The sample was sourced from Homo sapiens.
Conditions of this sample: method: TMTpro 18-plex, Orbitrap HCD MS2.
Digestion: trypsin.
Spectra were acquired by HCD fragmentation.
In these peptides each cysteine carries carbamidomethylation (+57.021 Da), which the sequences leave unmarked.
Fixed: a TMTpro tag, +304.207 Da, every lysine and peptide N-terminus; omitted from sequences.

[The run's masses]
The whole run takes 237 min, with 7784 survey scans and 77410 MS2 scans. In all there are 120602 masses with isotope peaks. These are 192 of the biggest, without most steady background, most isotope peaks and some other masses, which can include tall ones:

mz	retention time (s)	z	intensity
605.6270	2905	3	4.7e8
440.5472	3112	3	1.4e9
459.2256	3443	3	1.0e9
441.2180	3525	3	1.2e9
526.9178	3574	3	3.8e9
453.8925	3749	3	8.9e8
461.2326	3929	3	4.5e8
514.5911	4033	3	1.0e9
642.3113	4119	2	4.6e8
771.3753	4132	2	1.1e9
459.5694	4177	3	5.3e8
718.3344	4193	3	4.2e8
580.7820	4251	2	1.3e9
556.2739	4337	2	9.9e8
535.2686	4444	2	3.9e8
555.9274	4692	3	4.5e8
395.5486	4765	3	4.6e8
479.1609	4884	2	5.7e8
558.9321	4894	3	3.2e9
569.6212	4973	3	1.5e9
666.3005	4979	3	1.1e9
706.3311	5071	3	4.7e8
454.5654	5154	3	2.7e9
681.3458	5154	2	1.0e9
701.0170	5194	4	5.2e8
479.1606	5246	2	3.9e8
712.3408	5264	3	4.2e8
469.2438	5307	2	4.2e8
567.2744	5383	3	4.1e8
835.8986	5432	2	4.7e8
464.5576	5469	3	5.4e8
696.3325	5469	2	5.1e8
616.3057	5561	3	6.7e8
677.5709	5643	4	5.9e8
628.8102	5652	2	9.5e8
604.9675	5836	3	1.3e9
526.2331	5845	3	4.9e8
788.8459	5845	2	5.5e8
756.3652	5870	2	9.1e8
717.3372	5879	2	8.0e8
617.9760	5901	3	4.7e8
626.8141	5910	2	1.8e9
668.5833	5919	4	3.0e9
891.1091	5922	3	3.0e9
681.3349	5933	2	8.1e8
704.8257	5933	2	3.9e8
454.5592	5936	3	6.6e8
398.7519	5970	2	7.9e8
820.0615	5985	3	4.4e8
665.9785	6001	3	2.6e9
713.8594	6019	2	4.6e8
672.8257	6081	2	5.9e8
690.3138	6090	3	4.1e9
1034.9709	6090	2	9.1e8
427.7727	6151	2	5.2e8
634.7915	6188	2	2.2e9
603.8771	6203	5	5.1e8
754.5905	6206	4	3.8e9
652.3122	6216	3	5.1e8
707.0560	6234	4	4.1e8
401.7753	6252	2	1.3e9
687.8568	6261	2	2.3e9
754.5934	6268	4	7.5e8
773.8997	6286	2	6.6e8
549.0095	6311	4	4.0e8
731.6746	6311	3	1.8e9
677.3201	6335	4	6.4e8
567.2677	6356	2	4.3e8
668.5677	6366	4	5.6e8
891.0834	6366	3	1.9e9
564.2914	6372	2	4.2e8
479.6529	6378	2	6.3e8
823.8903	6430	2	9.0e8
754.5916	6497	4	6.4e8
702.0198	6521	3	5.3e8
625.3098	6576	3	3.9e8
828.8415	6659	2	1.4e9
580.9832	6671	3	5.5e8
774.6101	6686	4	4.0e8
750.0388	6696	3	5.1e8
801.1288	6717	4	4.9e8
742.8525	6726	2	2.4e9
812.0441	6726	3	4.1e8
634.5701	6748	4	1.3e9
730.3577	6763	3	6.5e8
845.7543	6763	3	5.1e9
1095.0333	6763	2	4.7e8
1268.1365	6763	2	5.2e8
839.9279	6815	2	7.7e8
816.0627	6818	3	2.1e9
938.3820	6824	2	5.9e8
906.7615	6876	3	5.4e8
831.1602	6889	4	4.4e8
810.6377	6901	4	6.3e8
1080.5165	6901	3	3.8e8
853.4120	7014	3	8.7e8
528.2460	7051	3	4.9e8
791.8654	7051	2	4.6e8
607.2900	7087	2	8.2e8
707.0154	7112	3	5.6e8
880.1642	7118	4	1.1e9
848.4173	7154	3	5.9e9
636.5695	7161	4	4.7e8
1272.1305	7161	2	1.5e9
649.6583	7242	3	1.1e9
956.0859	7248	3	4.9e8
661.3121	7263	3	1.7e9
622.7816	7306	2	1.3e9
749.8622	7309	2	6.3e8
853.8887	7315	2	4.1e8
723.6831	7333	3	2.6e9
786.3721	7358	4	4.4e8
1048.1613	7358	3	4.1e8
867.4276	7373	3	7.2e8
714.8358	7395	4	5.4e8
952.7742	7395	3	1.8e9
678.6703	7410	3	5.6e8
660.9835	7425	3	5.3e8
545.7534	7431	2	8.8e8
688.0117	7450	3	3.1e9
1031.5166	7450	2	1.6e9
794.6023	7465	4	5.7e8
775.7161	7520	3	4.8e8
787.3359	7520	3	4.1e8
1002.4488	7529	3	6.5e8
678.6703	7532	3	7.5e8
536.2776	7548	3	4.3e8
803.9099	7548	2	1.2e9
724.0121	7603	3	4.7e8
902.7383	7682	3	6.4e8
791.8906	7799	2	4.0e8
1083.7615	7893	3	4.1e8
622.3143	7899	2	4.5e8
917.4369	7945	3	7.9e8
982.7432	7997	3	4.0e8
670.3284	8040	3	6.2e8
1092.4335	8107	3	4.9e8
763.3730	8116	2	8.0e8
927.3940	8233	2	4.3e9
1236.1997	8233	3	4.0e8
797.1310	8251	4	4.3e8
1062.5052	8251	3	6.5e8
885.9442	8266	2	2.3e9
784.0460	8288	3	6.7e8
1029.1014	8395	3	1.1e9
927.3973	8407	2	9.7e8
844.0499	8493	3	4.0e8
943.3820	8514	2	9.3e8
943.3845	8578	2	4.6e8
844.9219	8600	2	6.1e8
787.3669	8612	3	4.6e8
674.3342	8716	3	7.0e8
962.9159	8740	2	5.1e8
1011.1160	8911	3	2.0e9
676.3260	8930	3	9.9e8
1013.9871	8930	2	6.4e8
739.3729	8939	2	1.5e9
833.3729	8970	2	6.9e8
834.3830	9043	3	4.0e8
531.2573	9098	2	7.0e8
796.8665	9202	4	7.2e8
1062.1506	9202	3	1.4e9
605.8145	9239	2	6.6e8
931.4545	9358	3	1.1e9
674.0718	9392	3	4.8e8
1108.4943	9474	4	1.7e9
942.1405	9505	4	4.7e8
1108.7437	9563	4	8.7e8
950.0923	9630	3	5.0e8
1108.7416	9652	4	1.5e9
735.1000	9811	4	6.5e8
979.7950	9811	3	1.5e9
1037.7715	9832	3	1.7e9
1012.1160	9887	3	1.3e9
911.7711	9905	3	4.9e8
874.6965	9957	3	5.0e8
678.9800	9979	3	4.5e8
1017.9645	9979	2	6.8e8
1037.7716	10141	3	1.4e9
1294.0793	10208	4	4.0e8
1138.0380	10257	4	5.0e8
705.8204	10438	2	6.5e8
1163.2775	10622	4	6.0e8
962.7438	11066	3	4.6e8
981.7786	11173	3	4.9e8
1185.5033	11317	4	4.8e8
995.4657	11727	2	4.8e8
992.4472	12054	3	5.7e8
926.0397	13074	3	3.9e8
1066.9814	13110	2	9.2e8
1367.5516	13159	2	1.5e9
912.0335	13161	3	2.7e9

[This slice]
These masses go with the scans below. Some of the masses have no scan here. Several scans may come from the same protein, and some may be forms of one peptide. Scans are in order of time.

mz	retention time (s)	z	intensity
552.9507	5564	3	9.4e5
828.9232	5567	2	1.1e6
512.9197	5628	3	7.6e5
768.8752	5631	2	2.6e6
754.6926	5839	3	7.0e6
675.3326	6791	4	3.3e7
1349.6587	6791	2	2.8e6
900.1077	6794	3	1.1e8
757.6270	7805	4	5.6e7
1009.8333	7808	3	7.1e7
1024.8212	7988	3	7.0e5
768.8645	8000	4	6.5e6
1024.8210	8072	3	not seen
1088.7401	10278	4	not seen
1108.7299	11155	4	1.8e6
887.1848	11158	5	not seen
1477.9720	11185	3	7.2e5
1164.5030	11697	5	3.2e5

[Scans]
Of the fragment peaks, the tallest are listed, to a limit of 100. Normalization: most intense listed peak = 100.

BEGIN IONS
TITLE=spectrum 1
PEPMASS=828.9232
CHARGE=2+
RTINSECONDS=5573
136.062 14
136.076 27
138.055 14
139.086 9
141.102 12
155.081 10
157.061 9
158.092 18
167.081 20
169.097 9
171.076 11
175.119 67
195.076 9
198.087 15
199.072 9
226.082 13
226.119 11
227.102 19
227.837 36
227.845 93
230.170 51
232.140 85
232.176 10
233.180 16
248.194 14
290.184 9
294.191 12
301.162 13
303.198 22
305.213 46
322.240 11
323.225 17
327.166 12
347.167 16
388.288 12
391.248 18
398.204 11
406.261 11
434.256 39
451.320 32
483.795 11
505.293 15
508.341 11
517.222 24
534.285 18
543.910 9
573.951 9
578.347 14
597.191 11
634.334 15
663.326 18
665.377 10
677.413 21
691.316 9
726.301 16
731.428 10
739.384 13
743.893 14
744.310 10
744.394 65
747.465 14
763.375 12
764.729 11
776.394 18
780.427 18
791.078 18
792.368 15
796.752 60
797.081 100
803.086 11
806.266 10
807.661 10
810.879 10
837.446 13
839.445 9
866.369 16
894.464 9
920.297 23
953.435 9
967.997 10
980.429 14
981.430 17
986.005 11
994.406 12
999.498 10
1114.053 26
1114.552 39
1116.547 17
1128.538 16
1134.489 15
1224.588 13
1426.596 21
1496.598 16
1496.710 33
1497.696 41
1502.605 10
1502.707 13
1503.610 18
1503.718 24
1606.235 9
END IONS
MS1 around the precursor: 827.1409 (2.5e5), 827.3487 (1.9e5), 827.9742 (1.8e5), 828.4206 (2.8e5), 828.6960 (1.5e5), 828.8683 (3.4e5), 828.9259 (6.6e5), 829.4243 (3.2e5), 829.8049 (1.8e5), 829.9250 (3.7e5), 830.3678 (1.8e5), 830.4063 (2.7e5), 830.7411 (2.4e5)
Peak assignments:
intact tag	305.213
a1	406.261
b1	434.256
y1	451.320
b2	505.293
b3	634.334
y3	677.413
b4	763.375
y4	837.446
y5	894.464
b6	980.429
b6+i	981.430
Best hit: EAEEGCPEK
Confidence in the match: 90%

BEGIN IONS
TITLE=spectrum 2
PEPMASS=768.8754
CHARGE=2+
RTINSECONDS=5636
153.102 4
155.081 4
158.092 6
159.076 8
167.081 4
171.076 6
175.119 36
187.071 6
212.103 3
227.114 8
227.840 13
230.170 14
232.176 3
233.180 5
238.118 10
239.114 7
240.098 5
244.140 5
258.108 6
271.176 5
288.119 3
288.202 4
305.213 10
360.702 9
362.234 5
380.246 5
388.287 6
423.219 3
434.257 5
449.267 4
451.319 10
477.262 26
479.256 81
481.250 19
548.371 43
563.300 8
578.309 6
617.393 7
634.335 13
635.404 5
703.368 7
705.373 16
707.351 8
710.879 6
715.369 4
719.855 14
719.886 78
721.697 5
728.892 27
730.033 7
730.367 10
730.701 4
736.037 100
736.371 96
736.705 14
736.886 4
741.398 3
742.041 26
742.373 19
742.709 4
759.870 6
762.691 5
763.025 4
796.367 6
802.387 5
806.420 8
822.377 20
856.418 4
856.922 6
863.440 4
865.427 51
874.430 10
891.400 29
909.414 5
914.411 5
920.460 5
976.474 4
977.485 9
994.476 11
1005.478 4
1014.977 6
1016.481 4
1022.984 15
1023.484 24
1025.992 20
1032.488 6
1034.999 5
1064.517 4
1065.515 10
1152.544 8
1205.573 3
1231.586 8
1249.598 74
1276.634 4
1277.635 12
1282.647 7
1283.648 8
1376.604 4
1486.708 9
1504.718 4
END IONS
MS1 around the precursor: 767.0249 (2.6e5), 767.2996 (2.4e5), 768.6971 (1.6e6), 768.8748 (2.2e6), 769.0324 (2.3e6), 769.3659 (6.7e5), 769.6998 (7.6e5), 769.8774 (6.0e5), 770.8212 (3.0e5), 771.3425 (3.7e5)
Peak assignments:
intact tag	305.213
b1	362.234
b2	449.267
y1	451.319
y2	548.371
b3	578.309
y3-H3PO4	617.393
b4	707.351
y3	715.369
p-H3PO4(2+)	719.886
p-H2O(2+)	759.870
b5	822.377
b6-H3PO4	891.400
Best hit: GSEEDS[+79.9663]PK
Confidence in the match: 99%

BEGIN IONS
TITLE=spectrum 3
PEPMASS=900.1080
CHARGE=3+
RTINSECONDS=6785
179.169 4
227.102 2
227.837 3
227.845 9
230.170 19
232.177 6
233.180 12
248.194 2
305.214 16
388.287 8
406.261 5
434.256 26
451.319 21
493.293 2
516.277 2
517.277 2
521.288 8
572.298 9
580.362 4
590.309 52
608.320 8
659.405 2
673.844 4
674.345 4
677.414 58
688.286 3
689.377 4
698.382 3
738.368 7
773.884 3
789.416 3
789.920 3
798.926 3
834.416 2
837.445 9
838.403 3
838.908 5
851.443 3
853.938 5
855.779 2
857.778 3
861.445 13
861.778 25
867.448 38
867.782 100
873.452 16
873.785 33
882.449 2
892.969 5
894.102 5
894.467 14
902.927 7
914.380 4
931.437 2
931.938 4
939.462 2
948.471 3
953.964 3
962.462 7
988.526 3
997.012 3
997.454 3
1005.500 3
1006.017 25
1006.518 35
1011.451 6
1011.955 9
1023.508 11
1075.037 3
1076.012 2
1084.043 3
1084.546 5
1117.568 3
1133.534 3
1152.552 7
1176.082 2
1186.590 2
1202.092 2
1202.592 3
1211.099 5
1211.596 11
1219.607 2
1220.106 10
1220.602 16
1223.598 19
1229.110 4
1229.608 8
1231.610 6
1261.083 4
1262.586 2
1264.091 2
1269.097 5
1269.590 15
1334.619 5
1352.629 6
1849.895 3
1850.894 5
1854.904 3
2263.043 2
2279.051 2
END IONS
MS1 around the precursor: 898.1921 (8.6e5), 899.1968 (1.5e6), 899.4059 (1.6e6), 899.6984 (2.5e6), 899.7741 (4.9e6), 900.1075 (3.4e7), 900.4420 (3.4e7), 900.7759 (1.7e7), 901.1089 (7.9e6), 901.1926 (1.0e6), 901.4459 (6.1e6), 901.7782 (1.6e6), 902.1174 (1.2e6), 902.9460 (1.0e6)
Against scan 1, this peptide measures about 1041.47 Da heavier. Recurring here: that scan's b1, y1, y3, y4 and y5.
Peak assignments:
internal PE	227.102
intact tag	305.214
a1	406.261
b1	434.256
y1	451.319
a2	493.293
b2	521.288
y2	580.362
b3-H3PO4	590.309
y3-H2O	659.405
b6(2+)	673.844
b6(2+)+i	674.345
y3	677.414
b3	688.286
b7-H3PO4(2+)	689.377
b7(2+)	738.368
b8(2+)	773.884
b9-H3PO4(2+)	789.416
b9-H3PO4(2+)+i	789.920
y4	837.445
b9(2+)	838.403
b9(2+)+i	838.908
b10-H3PO4(2+)	853.938
p-H3PO4(3+)	867.448
p-H3PO4(3+)+i	867.782
b11-H3PO4(2+)	882.449
y10(2+)	892.969
p-H2O(3+)	894.102
y5	894.467
b10(2+)	902.927
b5	914.380
b11(2+)	931.437
b11(2+)+i	931.938
b12-H3PO4(2+)	962.462
internal PEKEAE	988.526
y12-H2O(2+)	997.012
y6-H2O	1005.500
y12(2+)	1006.017
y12(2+)+i	1006.518
b12(2+)	1011.451
b12(2+)+i	1011.955
y6	1023.508
y14-H3PO4(2+)	1084.043
y14-H3PO4(2+)+i	1084.546
y7	1152.552
y8	1223.598
y9-H2O	1334.619
y9	1352.629
Best hit: ESS[+79.9663]PEKEAEEGCPEK
Confidence in the match: 99%

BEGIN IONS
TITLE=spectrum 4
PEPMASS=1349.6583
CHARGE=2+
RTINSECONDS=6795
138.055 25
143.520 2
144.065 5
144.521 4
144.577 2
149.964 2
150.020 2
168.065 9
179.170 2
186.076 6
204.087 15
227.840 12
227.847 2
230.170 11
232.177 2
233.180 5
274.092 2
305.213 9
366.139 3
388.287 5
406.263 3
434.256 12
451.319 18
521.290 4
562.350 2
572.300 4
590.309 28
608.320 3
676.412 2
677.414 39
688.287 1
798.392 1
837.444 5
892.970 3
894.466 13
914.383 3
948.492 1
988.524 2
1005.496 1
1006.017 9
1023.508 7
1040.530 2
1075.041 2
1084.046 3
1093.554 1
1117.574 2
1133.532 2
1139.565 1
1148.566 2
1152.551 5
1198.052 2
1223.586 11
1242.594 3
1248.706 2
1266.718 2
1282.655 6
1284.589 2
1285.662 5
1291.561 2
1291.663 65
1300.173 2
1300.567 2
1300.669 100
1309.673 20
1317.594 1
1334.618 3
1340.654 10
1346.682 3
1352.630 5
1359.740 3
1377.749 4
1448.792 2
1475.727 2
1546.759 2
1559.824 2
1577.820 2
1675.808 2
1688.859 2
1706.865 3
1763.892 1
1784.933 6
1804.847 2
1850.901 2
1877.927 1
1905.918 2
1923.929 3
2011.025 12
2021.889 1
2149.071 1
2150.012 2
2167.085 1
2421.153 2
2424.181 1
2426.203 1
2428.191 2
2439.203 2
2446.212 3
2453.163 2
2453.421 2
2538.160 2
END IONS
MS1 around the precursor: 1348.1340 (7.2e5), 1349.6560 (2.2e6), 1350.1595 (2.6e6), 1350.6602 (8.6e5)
Same neutral mass as scan 3, in a different charge state and at about the same time. The peaks in common include that scan's y4, y5, y6, y7, y8, y9, y10(2+) and y12(2+).
Peak assignments:
intact tag	305.213
a1	406.263
b1	434.256
y1	451.319
b2	521.290
y2-H2O	562.350
b3-H3PO4	590.309
y3	677.414
b3	688.287
y4	837.444
y10(2+)	892.970
y5	894.466
b5	914.383
y11-H2O(2+)	948.492
internal PEKEAE	988.524
y6-H2O	1005.496
y12(2+)	1006.017
y6	1023.508
y13-H3PO4(2+)	1040.530
y14-H3PO4(2+)	1084.046
y7	1152.551
y8	1223.586
b6-H3PO4	1248.706
p-H3PO4(2+)	1300.669
y9-H2O	1334.618
p-H2O(2+)	1340.654
b6	1346.682
y9	1352.630
b7-H3PO4	1377.749
b8-H3PO4	1448.792
b7	1475.727
b8	1546.759
b9-H3PO4	1577.820
b9	1675.808
b10-H3PO4	1706.865
b11-H3PO4	1763.892
y10	1784.933
b10	1804.847
b12-H3PO4	1923.929
y12	2011.025
b12	2021.889
b14-H3PO4	2150.012
y14-H3PO4	2167.085
Best hit: ESS[+79.9663]PEKEAEEGCPEK
Confidence in the match: 99%

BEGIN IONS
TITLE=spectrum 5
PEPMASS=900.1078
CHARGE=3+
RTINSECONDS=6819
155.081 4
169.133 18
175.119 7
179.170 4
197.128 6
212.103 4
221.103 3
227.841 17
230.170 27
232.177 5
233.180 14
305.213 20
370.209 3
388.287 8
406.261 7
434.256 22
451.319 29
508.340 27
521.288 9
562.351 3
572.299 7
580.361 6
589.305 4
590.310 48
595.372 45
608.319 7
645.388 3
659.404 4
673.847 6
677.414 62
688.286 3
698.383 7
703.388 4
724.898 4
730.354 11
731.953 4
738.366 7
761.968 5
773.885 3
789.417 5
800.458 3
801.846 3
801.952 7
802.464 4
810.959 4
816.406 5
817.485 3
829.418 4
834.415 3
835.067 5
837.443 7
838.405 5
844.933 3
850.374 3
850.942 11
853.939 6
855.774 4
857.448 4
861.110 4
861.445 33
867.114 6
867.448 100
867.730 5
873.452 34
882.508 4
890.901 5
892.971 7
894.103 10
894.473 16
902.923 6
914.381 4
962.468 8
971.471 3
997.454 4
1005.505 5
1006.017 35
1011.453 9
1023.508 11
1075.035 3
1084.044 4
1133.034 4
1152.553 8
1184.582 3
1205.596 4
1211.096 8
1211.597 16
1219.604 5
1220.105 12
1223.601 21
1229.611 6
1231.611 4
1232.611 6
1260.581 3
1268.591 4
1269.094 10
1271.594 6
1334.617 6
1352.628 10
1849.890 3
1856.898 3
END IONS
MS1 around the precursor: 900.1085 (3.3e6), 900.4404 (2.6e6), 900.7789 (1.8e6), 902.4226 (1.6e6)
Same neutral mass as scan 4, at another charge and at about the same time. Recurring here: that scan's y3, y4, y5, y6, y7, y9, y10(2+) and y12(2+).
Peak assignments:
intact tag	305.213
a1	406.261
b1	434.256
y1	451.319
b2	521.288
y2-H2O	562.351
y2	580.361
b3-H3PO4	590.310
y3-H2O	659.404
b6(2+)	673.847
y3	677.414
b3	688.286
b8-H3PO4(2+)	724.898
b7(2+)	738.366
b8(2+)	773.885
b9-H3PO4(2+)	789.417
b5-H3PO4	816.406
y4	837.443
b9(2+)	838.405
b10-H3PO4(2+)	853.939
p-H3PO4(3+)	867.448
y10(2+)	892.971
p-H2O(3+)	894.103
y5	894.473
b10(2+)	902.923
b5	914.381
b12-H3PO4(2+)	962.468
y6-H2O	1005.505
y12(2+)	1006.017
b12(2+)	1011.453
y6	1023.508
y14-H3PO4(2+)	1084.044
y14(2+)	1133.034
y7	1152.553
y9-H2O	1334.617
y9	1352.628
Best hit: ESS[+79.9663]PEKEAEEGCPEK
Confidence in the match: 99%

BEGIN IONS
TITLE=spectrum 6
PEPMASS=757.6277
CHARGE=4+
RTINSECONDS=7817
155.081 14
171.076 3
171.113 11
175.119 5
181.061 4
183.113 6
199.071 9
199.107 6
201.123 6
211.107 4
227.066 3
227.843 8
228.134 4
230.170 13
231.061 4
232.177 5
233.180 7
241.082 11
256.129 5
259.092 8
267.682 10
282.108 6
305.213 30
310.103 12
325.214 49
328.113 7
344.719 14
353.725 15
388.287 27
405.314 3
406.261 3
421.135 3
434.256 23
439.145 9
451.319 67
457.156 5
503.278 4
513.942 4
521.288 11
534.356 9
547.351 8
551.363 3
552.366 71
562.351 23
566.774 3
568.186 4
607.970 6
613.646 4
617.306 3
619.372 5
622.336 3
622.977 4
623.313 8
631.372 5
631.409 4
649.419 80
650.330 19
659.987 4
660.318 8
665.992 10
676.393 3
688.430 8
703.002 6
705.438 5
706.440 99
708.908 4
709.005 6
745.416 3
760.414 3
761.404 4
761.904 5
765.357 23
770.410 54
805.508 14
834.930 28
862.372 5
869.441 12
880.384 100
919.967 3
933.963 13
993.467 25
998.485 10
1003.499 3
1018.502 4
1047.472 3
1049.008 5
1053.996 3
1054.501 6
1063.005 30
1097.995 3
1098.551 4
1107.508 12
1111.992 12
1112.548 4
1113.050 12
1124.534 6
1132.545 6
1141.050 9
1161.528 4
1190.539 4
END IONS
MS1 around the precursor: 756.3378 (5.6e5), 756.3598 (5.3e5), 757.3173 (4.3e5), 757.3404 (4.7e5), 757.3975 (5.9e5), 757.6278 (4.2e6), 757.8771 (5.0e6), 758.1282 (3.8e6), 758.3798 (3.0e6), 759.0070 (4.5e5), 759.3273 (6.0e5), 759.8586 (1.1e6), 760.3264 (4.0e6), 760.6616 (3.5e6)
Peak assignments:
internal GP	155.081
internal PT-CO	171.113
internal PT	199.107
internal LN	228.134
internal DD	231.061
internal EE-H2O	241.082
internal GPT	256.129
internal EE	259.092
y2-H2O(2+)	267.682
intact tag	305.213
y3(2+)	325.214
y4-H2O(2+)	344.719
y4(2+)	353.725
a1	406.261
b1	434.256
y1	451.319
b2-H2O	503.278
b2	521.288
y2-H2O	534.356
internal NK	547.351
y2	552.366
internal KE	562.351
a3	622.336
y3-H2O	631.409
y3	649.419
b3	650.330
internal NKE	676.393
y4-H2O	688.430
y4	706.440
b8-H2O(2+)	761.404
b8-H2O(2+)+i	761.904
b4	765.357
b8(2+)	770.410
y5	805.508
b9(2+)	834.930
b5-H2O	862.372
b10-H3PO4(2+)	869.441
b5	880.384
b11-H3PO4(2+)	933.963
b6	993.467
b12-H3PO4(2+)	998.485
b12(2+)	1047.472
b13-H3PO4(2+)	1063.005
b7	1107.508
b13(2+)	1111.992
b14-H3PO4(2+)	1112.548
b15-H3PO4(2+)	1141.050
b14(2+)	1161.528
Best hit: ESEDDLNKES[+79.9663]EEEVGPTK
Confidence in the match: 99%

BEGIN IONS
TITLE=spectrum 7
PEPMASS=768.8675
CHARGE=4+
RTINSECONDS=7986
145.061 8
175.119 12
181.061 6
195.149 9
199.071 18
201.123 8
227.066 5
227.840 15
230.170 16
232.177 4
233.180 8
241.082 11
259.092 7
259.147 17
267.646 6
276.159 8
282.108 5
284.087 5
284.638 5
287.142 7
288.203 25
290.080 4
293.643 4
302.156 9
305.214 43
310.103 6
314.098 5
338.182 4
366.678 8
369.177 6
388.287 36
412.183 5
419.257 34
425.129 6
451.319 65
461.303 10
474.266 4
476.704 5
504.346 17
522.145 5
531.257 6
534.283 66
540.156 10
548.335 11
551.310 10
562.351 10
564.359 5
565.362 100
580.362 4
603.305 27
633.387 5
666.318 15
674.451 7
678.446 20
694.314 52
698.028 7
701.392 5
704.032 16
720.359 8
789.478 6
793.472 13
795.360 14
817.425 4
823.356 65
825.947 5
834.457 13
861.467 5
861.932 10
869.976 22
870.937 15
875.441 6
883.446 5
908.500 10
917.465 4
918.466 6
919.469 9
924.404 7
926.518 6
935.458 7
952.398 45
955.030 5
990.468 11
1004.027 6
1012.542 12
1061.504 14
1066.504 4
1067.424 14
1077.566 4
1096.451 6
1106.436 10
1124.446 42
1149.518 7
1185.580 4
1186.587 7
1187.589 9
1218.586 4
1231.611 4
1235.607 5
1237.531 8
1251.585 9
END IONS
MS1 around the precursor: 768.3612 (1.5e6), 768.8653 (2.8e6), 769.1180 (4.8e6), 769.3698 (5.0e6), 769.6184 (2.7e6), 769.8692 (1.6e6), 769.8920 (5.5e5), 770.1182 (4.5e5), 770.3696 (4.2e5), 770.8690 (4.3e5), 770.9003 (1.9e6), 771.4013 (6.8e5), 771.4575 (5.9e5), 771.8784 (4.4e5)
Peak assignments:
internal EE-H2O	241.082
internal EE	259.092
internal CE	290.080
intact tag	305.214
b1	419.257
y1	451.319
internal AK	504.346
b2	534.283
y2-NH3	548.335
internal KE	562.351
y2	565.362
internal AKE	633.387
a3	666.318
internal GLAK	674.451
y3	678.446
b3	694.314
y4	793.472
a4	795.360
b4	823.356
y9-H3PO4(2+)	834.457
b10-NH3(2+)	861.932
y10-H3PO4(2+)	869.976
y9(2+)	883.446
y5	908.500
a5	924.404
y11-H3PO4(2+)	926.518
b5	952.398
y12-H3PO4(2+)	955.030
b7-NH3	1106.436
y8-H3PO4	1235.607
Best hit: NDCEENGLAKES[+79.9663]EDDLNK
Confidence in the match: 90%

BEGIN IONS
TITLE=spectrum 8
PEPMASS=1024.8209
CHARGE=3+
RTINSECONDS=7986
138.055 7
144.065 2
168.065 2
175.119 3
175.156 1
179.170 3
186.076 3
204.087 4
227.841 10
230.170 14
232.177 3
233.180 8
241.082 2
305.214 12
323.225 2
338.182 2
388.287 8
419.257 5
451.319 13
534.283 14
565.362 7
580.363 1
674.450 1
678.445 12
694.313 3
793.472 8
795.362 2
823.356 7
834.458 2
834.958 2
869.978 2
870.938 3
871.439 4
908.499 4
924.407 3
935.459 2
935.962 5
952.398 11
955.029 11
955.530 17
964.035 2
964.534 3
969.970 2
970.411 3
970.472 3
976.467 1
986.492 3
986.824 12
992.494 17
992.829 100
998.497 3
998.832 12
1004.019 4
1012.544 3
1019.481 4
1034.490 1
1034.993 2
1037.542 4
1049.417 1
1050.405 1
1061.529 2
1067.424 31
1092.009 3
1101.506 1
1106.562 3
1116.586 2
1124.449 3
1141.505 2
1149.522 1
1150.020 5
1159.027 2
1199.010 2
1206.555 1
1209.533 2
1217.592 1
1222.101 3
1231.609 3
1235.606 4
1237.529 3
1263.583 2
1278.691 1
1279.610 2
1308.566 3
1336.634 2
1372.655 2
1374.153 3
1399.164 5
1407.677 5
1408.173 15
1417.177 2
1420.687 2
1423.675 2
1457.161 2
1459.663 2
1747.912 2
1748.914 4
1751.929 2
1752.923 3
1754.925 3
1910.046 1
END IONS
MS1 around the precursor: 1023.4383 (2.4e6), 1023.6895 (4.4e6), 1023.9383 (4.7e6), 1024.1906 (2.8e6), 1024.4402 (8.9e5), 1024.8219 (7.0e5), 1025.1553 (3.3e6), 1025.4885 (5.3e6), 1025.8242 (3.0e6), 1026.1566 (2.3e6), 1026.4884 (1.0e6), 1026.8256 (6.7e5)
Same neutral mass as scan 7, in a different charge state and at about the same time. Shared peaks include scan 7's b3, b4, b5, y1, y2, y3, y4 and y5.
Peak assignments:
intact tag	305.214
b1	419.257
y1	451.319
b2	534.283
y2	565.362
internal GLAK	674.450
y3	678.445
b3	694.313
y4	793.472
a4	795.362
b4	823.356
y9-H3PO4(2+)	834.458
y9-H3PO4(2+)+i	834.958
y10-H3PO4(2+)	869.978
y5	908.499
a5	924.407
b5	952.398
y12-H3PO4(2+)	955.029
y12-H3PO4(2+)+i	955.530
y12(2+)	1004.019
y6	1037.542
b6-NH3	1049.417
y7-H3PO4	1106.562
y8-H3PO4	1235.606
Best hit: NDCEENGLAKES[+79.9663]EDDLNK
Confidence in the match: 90%

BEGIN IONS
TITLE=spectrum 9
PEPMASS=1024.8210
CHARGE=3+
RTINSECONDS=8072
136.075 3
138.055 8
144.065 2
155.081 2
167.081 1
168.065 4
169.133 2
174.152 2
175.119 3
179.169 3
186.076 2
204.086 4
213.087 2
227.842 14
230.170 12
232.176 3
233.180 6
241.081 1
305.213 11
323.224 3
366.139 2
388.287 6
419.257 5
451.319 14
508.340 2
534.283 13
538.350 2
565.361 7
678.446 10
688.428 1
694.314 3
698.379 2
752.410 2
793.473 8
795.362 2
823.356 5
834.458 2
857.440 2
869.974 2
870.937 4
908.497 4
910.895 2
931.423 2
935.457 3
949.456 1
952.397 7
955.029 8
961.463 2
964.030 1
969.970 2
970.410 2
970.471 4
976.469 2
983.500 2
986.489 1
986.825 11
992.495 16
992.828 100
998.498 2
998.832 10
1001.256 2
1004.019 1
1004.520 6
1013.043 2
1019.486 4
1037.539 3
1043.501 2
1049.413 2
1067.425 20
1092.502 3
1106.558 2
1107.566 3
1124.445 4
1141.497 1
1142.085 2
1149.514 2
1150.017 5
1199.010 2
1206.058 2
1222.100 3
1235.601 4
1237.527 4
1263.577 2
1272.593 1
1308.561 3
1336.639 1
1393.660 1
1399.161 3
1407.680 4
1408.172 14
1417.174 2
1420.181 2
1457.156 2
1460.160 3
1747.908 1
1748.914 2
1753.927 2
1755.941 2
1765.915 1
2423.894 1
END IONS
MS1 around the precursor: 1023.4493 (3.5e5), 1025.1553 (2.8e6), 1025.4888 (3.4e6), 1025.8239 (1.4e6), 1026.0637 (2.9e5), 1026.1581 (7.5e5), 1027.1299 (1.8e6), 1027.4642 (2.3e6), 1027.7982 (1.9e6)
Same neutral mass as scan 7, in a different charge state. Shared peaks include scan 7's b3, b4, b5, y1, y2, y3, y4 and y5.
Peak assignments:
intact tag	305.213
b1	419.257
y1	451.319
b2	534.283
y2	565.361
y3	678.446
b3	694.314
y4	793.473
a4	795.362
b4	823.356
y9-H3PO4(2+)	834.458
y10-H3PO4(2+)	869.974
y5	908.497
b5	952.397
y12-H3PO4(2+)	955.029
y12(2+)	1004.019
y6	1037.539
b6-NH3	1049.413
y7-H3PO4	1106.558
y7-H3PO4+i	1107.566
y8-H3PO4	1235.601
Best hit: NDCEENGLAKES[+79.9663]EDDLNK
Confidence in the match: 90%

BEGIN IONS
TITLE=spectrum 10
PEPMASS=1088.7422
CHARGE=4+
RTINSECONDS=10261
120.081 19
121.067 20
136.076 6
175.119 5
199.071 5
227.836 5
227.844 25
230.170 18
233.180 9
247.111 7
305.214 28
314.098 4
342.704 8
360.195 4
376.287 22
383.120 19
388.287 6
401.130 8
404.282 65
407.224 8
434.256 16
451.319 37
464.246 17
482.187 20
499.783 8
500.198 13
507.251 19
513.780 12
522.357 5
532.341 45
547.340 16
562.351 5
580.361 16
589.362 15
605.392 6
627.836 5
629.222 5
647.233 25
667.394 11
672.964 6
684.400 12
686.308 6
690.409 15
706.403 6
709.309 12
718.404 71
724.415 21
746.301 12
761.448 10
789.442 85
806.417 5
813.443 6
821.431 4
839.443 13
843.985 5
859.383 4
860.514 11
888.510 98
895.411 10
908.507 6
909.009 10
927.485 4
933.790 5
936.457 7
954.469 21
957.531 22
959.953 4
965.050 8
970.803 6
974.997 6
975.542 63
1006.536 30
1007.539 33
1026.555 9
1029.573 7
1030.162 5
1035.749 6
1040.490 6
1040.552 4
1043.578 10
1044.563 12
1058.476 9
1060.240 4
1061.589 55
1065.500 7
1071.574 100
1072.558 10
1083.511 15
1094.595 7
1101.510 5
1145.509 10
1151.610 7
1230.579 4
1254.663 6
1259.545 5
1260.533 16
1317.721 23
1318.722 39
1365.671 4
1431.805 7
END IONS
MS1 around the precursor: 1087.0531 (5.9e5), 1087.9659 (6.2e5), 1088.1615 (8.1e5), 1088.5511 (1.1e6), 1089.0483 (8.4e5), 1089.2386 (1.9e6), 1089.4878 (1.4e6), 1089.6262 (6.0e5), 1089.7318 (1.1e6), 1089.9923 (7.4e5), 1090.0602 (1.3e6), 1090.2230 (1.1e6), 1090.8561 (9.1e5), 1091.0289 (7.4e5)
Peak assignments:
F immonium	120.081
intact tag	305.214
b3(2+)	342.704
b4(2+)	407.224
b1	434.256
y1	451.319
b5(2+)	464.246
b6(2+)	513.780
b2	547.340
y2-H2O	562.351
y2	580.361
b8(2+)	627.836
y3	667.394
b3	684.400
y4-H2O	706.403
y4	724.415
b4	813.443
y5-H2O	821.431
y5	839.443
b9(2+)	843.985
b10(2+)	908.507
b10(2+)+i	909.009
b5	927.485
y6-H2O	936.457
y6	954.469
b11(2+)	965.050
b6	1026.555
b12(2+)	1029.573
y7-H2O	1065.500
y7	1083.511
y8	1230.579
b8	1254.663
Best hit: ELHENVLDKELEENDS[+79.9663]ENS[+79.9663]EFEDDGSEK
Confidence in the match: 99%

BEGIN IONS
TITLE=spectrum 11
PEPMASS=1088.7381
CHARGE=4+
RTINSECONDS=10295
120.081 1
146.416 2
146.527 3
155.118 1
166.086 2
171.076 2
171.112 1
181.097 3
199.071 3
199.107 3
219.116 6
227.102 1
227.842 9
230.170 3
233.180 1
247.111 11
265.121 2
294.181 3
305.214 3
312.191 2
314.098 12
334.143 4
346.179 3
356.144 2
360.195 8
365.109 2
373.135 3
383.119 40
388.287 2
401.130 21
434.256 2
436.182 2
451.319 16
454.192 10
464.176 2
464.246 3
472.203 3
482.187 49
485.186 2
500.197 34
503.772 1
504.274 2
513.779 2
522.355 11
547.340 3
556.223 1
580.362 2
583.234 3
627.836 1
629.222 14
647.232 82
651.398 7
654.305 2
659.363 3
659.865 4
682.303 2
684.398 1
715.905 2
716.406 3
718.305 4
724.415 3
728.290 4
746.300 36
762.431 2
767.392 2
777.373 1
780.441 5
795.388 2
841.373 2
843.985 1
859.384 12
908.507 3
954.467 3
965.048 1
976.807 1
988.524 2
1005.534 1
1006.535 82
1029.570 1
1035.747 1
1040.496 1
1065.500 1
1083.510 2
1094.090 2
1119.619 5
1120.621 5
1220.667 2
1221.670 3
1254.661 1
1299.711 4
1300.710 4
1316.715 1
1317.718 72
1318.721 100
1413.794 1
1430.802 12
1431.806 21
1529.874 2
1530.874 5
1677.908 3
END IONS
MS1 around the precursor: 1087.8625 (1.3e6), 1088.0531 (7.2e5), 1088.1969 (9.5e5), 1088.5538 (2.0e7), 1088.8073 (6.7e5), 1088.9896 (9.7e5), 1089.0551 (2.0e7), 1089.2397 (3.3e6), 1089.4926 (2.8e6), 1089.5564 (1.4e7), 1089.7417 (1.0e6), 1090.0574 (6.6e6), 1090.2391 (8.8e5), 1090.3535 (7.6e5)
The same precursor as scan 10. The peaks in common include that scan's b10(2+), b11(2+), b12(2+), y1, y2, y4, y6 and y7.
Peak assignments:
F immonium	120.081
intact tag	305.214
b1	434.256
y1	451.319
b5(2+)	464.246
b6(2+)	513.779
b2	547.340
y2	580.362
b8(2+)	627.836
b3	684.398
y4	724.415
b9(2+)	843.985
b10(2+)	908.507
y6	954.467
b11(2+)	965.048
b12(2+)	1029.570
y7-H2O	1065.500
y7	1083.510
b13(2+)	1094.090
b8	1254.661
Best hit: ELHENVLDKELEENDS[+79.9663]ENS[+79.9663]EFEDDGSEK
Confidence in the match: 90%

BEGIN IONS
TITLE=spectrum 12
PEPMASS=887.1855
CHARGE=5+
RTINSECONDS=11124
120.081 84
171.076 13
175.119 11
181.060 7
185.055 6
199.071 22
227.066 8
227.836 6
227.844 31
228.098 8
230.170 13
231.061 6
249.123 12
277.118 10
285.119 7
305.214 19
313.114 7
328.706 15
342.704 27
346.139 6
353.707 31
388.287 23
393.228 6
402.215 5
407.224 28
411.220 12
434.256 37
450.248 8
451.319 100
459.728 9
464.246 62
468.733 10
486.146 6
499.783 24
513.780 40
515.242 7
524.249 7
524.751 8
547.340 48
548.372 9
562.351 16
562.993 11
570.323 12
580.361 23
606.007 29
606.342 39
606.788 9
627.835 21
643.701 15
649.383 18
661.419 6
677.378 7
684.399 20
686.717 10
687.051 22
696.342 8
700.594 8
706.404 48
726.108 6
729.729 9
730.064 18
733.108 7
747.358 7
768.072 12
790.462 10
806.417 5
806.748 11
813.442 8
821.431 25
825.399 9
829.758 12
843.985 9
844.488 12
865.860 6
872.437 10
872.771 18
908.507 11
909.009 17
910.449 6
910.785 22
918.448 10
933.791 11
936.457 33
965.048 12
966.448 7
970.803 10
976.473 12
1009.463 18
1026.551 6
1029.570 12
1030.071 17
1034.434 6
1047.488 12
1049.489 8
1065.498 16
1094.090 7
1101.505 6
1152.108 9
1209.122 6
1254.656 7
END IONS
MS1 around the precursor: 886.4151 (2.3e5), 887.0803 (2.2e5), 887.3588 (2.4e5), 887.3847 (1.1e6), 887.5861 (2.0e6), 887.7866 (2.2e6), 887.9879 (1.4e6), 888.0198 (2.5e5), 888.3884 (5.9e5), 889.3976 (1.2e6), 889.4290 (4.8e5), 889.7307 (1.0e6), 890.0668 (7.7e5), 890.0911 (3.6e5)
Compared with scan 10, this peptide measures about 79.95 Da heavier. The peaks in common include scan 10's b8, b8(2+), b9(2+), b10(2+), b11(2+), b12(2+), y1 and y2. Shifted by that mass: that scan's y3 to 747.358, y6 to 1034.434.
Peak assignments:
F immonium	120.081
internal DD	231.061
internal EF-CO	249.123
internal EF	277.118
intact tag	305.214
b3(2+)	342.704
y4-H3PO4(2+)	353.707
b4(2+)	407.224
y5-H3PO4(2+)	411.220
b1	434.256
y1	451.319
b5(2+)	464.246
y6-H3PO4(2+)	468.733
b6(2+)	513.780
b2	547.340
y2-H2O	562.351
b9(3+)	562.993
b7(2+)	570.323
y2	580.361
b10(3+)	606.007
b10(3+)+i	606.342
y8-H3PO4(2+)	606.788
b8(2+)	627.835
b11(3+)	643.701
y3-H3PO4	649.383
internal LDK	661.419
internal DKE	677.378
b3	684.399
b12(3+)	686.717
b12(3+)+i	687.051
y4-H3PO4	706.404
b13(3+)	729.729
b13(3+)+i	730.064
y3	747.358
internal LDKE	790.462
b4	813.442
y5-H3PO4	821.431
b9(2+)	843.985
b9(2+)+i	844.488
b10(2+)	908.507
b10(2+)+i	909.009
b5-NH3	910.449
y6-H3PO4	936.457
b11(2+)	965.048
b6	1026.551
b12(2+)	1029.570
b12(2+)+i	1030.071
y6	1034.434
y7-H3PO4	1065.498
b13(2+)	1094.090
b8	1254.656
Best hit: ELHENVLDKELEENDS[+79.9663]ENS[+79.9663]EFEDDGS[+79.9663]EK
Confidence in the match: 90%

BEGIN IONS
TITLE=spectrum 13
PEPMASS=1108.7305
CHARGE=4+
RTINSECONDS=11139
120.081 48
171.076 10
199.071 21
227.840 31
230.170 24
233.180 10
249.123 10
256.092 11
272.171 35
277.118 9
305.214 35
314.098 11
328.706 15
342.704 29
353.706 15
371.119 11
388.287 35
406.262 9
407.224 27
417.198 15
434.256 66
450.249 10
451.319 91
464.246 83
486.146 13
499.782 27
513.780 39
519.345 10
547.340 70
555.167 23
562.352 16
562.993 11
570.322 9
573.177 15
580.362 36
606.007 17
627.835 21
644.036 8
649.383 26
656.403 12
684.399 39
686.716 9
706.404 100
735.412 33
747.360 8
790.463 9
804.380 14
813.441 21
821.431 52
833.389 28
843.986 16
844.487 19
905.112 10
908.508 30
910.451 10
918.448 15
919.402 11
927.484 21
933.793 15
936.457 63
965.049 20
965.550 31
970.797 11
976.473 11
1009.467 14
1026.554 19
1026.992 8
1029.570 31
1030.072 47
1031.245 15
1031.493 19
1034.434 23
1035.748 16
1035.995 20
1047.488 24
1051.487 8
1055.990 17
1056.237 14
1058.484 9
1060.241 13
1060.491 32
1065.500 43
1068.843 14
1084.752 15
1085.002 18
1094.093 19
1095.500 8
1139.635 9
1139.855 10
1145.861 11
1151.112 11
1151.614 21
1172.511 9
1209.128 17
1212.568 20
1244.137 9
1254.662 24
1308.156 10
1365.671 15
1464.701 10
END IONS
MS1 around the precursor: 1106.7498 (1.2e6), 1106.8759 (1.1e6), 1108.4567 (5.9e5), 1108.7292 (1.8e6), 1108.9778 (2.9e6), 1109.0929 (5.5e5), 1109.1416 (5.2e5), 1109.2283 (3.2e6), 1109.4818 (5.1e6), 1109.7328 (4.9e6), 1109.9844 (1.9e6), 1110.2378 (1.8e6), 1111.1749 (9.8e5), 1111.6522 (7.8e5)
The same neutral mass as scan 12, in a different charge state and at about the same time. Shared peaks include that scan's b11(2+), b12(2+), b12(3+), b13(2+), y1, y2, y3 and y6.
Peak assignments:
F immonium	120.081
internal EF-CO	249.123
internal EF	277.118
intact tag	305.214
b3(2+)	342.704
y4-H3PO4(2+)	353.706
a1	406.262
b4(2+)	407.224
b1	434.256
y1	451.319
b5(2+)	464.246
b6(2+)	513.780
a2	519.345
b2	547.340
y2-H2O	562.352
b9(3+)	562.993
b7(2+)	570.322
y2	580.362
b10(3+)	606.007
b8(2+)	627.835
y3-H3PO4	649.383
a3	656.403
b3	684.399
b12(3+)	686.716
y4-H3PO4	706.404
y3	747.360
internal LDKE	790.463
y4	804.380
b4	813.441
y5-H3PO4	821.431
b9(2+)	843.986
b9(2+)+i	844.487
b10(2+)	908.508
b5-NH3	910.451
y5	919.402
b5	927.484
y6-H3PO4	936.457
b11(2+)	965.049
b11(2+)+i	965.550
b6	1026.554
b12(2+)	1029.570
b12(2+)+i	1030.072
y6	1034.434
y7-H3PO4	1065.500
b13(2+)	1094.093
b7	1139.635
b14(2+)	1151.112
b14(2+)+i	1151.614
y8-H3PO4	1212.568
b8	1254.662
Best hit: ELHENVLDKELEENDS[+79.9663]ENS[+79.9663]EFEDDGS[+79.9663]EK
Confidence in the match: 90%

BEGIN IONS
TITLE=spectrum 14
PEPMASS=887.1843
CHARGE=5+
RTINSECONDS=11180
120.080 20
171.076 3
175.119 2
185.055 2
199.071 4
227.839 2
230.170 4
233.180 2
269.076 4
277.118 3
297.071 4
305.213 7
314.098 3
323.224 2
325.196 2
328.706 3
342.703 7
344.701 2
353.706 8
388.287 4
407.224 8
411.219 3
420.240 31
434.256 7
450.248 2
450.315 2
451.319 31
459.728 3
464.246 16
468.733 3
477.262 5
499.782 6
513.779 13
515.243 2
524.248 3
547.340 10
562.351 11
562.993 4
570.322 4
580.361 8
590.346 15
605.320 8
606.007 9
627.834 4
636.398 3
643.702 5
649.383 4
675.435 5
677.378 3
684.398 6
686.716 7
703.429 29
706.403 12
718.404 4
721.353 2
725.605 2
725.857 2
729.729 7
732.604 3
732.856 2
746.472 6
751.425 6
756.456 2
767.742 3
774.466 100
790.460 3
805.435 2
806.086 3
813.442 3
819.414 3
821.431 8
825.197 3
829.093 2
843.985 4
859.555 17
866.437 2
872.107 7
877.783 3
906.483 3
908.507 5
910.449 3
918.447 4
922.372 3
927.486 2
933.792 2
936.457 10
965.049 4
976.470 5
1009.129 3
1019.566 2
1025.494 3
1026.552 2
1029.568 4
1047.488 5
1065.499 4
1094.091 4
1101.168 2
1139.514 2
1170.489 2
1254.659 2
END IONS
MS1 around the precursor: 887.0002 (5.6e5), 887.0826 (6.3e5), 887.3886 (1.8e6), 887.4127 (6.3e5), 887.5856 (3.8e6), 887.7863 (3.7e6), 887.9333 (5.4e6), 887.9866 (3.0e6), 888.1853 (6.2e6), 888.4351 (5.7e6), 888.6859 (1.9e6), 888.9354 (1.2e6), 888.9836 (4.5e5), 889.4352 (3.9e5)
Same precursor as scan 12. Recurring here: that scan's b11(2+), b11(3+), b12(2+), b12(3+), b13(2+), b13(3+), y1 and y2.
Peak assignments:
F immonium	120.080
internal EF	277.118
intact tag	305.213
y3-H3PO4(2+)	325.196
b3(2+)	342.703
y4-H3PO4(2+)	353.706
b4(2+)	407.224
y5-H3PO4(2+)	411.219
b1	434.256
y1	451.319
b5(2+)	464.246
y6-H3PO4(2+)	468.733
b6(2+)	513.779
b2	547.340
y2-H2O	562.351
b9(3+)	562.993
b7(2+)	570.322
y2	580.361
b10(3+)	606.007
b8(2+)	627.834
b11(3+)	643.702
y3-H3PO4	649.383
internal KEL	675.435
internal DKE	677.378
b3	684.398
b12(3+)	686.716
y4-H3PO4	706.403
b13(3+)	729.729
b14(3+)	767.742
internal LDKE	790.460
b15(3+)	806.086
b4	813.442
y5-H3PO4	821.431
b9(2+)	843.985
b10(2+)	908.507
b5-NH3	910.449
b5	927.486
y6-H3PO4	936.457
b11(2+)	965.049
b6	1026.552
b12(2+)	1029.568
y7-H3PO4	1065.499
b13(2+)	1094.091
b8	1254.659
Best hit: ELHENVLDKELEENDS[+79.9663]ENS[+79.9663]EFEDDGS[+79.9663]EK
Confidence in the match: 90%

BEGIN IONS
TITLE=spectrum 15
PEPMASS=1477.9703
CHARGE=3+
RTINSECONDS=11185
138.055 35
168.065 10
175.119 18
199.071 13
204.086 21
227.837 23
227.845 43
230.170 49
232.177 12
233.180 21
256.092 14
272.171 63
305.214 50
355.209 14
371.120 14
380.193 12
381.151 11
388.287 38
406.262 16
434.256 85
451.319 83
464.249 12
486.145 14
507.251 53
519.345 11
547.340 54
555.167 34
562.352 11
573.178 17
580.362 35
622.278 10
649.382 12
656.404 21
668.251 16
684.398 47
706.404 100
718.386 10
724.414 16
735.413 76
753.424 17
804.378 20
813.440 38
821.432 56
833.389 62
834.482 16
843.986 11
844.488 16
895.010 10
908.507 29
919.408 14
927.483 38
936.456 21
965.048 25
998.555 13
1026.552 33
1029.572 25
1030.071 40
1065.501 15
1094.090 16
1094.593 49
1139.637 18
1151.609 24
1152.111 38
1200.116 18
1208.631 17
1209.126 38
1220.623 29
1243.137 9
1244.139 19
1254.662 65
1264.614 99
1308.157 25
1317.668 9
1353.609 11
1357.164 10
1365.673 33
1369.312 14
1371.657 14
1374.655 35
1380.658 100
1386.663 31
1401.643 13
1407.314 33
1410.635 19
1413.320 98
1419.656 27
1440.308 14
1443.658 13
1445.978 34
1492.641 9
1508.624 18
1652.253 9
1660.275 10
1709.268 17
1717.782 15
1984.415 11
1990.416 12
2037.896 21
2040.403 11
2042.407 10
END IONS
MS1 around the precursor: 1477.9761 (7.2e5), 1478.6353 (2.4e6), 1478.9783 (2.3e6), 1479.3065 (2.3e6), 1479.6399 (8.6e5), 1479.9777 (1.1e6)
Same neutral mass as scan 12, at another charge. Recurring here: scan 12's b8, b9(2+), b10(2+), b11(2+), b12(2+), b13(2+), y1 and y2.
Peak assignments:
intact tag	305.214
internal LHE	380.193
internal HEN	381.151
a1	406.262
b1	434.256
y1	451.319
b5(2+)	464.249
a2	519.345
b2	547.340
y2-H2O	562.352
y2	580.362
y3-H3PO4	649.382
a3	656.404
b3	684.398
y4-H3PO4	706.404
y4	804.378
b4	813.440
y5-H3PO4	821.432
b9(2+)	843.986
b9(2+)+i	844.488
b10(2+)	908.507
y5	919.408
b5	927.483
y6-H3PO4	936.456
b11(2+)	965.048
a6	998.555
b6	1026.552
b12(2+)	1029.572
b12(2+)+i	1030.071
y7-H3PO4	1065.501
b13(2+)	1094.090
b7	1139.637
b15-NH3(2+)	1200.116
b15(2+)	1208.631
b15(2+)+i	1209.126
b16-H3PO4(2+)	1243.137
b8	1254.662
Best hit: ELHENVLDKELEENDS[+79.9663]ENS[+79.9663]EFEDDGS[+79.9663]EK
Confidence in the match: 95%

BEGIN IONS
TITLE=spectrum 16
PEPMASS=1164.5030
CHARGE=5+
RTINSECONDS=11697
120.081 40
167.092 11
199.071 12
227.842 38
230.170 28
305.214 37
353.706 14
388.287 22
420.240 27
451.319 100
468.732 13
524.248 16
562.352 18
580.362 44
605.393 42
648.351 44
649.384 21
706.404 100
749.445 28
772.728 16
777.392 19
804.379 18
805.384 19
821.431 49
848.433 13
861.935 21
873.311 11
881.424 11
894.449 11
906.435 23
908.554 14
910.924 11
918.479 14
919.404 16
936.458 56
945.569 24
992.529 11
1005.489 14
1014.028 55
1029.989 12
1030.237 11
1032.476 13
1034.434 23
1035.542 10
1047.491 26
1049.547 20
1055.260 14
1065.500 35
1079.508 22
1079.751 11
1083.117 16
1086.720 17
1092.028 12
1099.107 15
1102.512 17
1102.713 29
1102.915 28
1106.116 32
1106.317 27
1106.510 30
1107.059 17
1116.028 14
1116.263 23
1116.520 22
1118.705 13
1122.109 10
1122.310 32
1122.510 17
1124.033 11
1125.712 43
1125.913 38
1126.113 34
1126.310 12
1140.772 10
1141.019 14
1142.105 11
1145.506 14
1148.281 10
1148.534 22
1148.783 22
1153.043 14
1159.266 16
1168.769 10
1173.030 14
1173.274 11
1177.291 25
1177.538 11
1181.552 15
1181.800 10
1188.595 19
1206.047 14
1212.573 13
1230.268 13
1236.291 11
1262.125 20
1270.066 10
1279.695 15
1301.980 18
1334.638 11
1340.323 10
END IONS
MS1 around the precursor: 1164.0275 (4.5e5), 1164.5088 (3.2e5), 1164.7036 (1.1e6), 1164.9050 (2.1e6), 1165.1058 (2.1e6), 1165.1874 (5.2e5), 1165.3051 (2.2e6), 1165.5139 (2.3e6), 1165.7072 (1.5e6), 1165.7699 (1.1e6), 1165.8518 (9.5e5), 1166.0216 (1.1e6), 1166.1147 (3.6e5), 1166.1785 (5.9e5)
Relative to scan 13, the neutral mass is about 1386.59 Da heavier. Shared peaks include scan 13's y1, y2, y4, y5 and y6.
Peak assignments:
F immonium	120.081
intact tag	305.214
y4-H3PO4(2+)	353.706
b1	420.240
y1	451.319
y6-H3PO4(2+)	468.732
y2-H2O	562.352
y2	580.362
b3	648.351
y3-H3PO4	649.384
y4-H3PO4	706.404
b4	777.392
y4	804.379
y5-H3PO4	821.431
b10-H3PO4(2+)	861.935
b5	906.435
b10(2+)	910.924
b11-H3PO4(2+)	918.479
y5	919.404
y6-H3PO4	936.458
b7-H3PO4	1032.476
y6	1034.434
y7-H3PO4	1065.500
b14-H2O(2+)	1148.534
y8-H3PO4	1212.573
Best hit: DLDEEGS[+79.9663]EKELHENVLDKELEENDS[+79.9663]ENS[+79.9663]EFEDDGS[+79.9663]EK
Confidence in the match: 85%

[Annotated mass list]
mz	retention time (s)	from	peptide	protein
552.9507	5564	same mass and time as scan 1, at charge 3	EAEEGCPEK	HTATSF1
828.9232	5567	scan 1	EAEEGCPEK	HTATSF1
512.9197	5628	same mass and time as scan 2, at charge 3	GSEEDS[+79.9663]PK	HTATSF1
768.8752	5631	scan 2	GSEEDS[+79.9663]PK	HTATSF1
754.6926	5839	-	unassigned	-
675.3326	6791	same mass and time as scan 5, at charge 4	ESS[+79.9663]PEKEAEEGCPEK	HTATSF1
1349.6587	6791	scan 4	ESS[+79.9663]PEKEAEEGCPEK	HTATSF1
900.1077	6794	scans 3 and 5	ESS[+79.9663]PEKEAEEGCPEK	HTATSF1
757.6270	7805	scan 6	ESEDDLNKES[+79.9663]EEEVGPTK	HTATSF1
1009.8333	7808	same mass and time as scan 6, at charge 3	ESEDDLNKES[+79.9663]EEEVGPTK	HTATSF1
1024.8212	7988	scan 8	NDCEENGLAKES[+79.9663]EDDLNK	HTATSF1
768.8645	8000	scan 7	NDCEENGLAKES[+79.9663]EDDLNK	HTATSF1
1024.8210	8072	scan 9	NDCEENGLAKES[+79.9663]EDDLNK	HTATSF1
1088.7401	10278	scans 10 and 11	ELHENVLDKELEENDS[+79.9663]ENS[+79.9663]EFEDDGSEK	HTATSF1
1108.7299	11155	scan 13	ELHENVLDKELEENDS[+79.9663]ENS[+79.9663]EFEDDGS[+79.9663]EK	HTATSF1
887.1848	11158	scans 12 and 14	ELHENVLDKELEENDS[+79.9663]ENS[+79.9663]EFEDDGS[+79.9663]EK	HTATSF1
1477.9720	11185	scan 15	ELHENVLDKELEENDS[+79.9663]ENS[+79.9663]EFEDDGS[+79.9663]EK	HTATSF1
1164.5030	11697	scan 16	DLDEEGS[+79.9663]EKELHENVLDKELEENDS[+79.9663]ENS[+79.9663]EFEDDGS[+79.9663]EK	HTATSF1

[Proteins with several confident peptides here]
- Scans 1, 2, 3, 4, 5, 6, 7, 8, 9, 10, 11, 12, 13, 14, 15 and 16: 7 peptides of 17S U2 SnRNP complex component HTATSF1 (HTATSF1, O43719). These scans cover residues 451-465, 493-500, 510-537 and 573-609 of its 755 residues.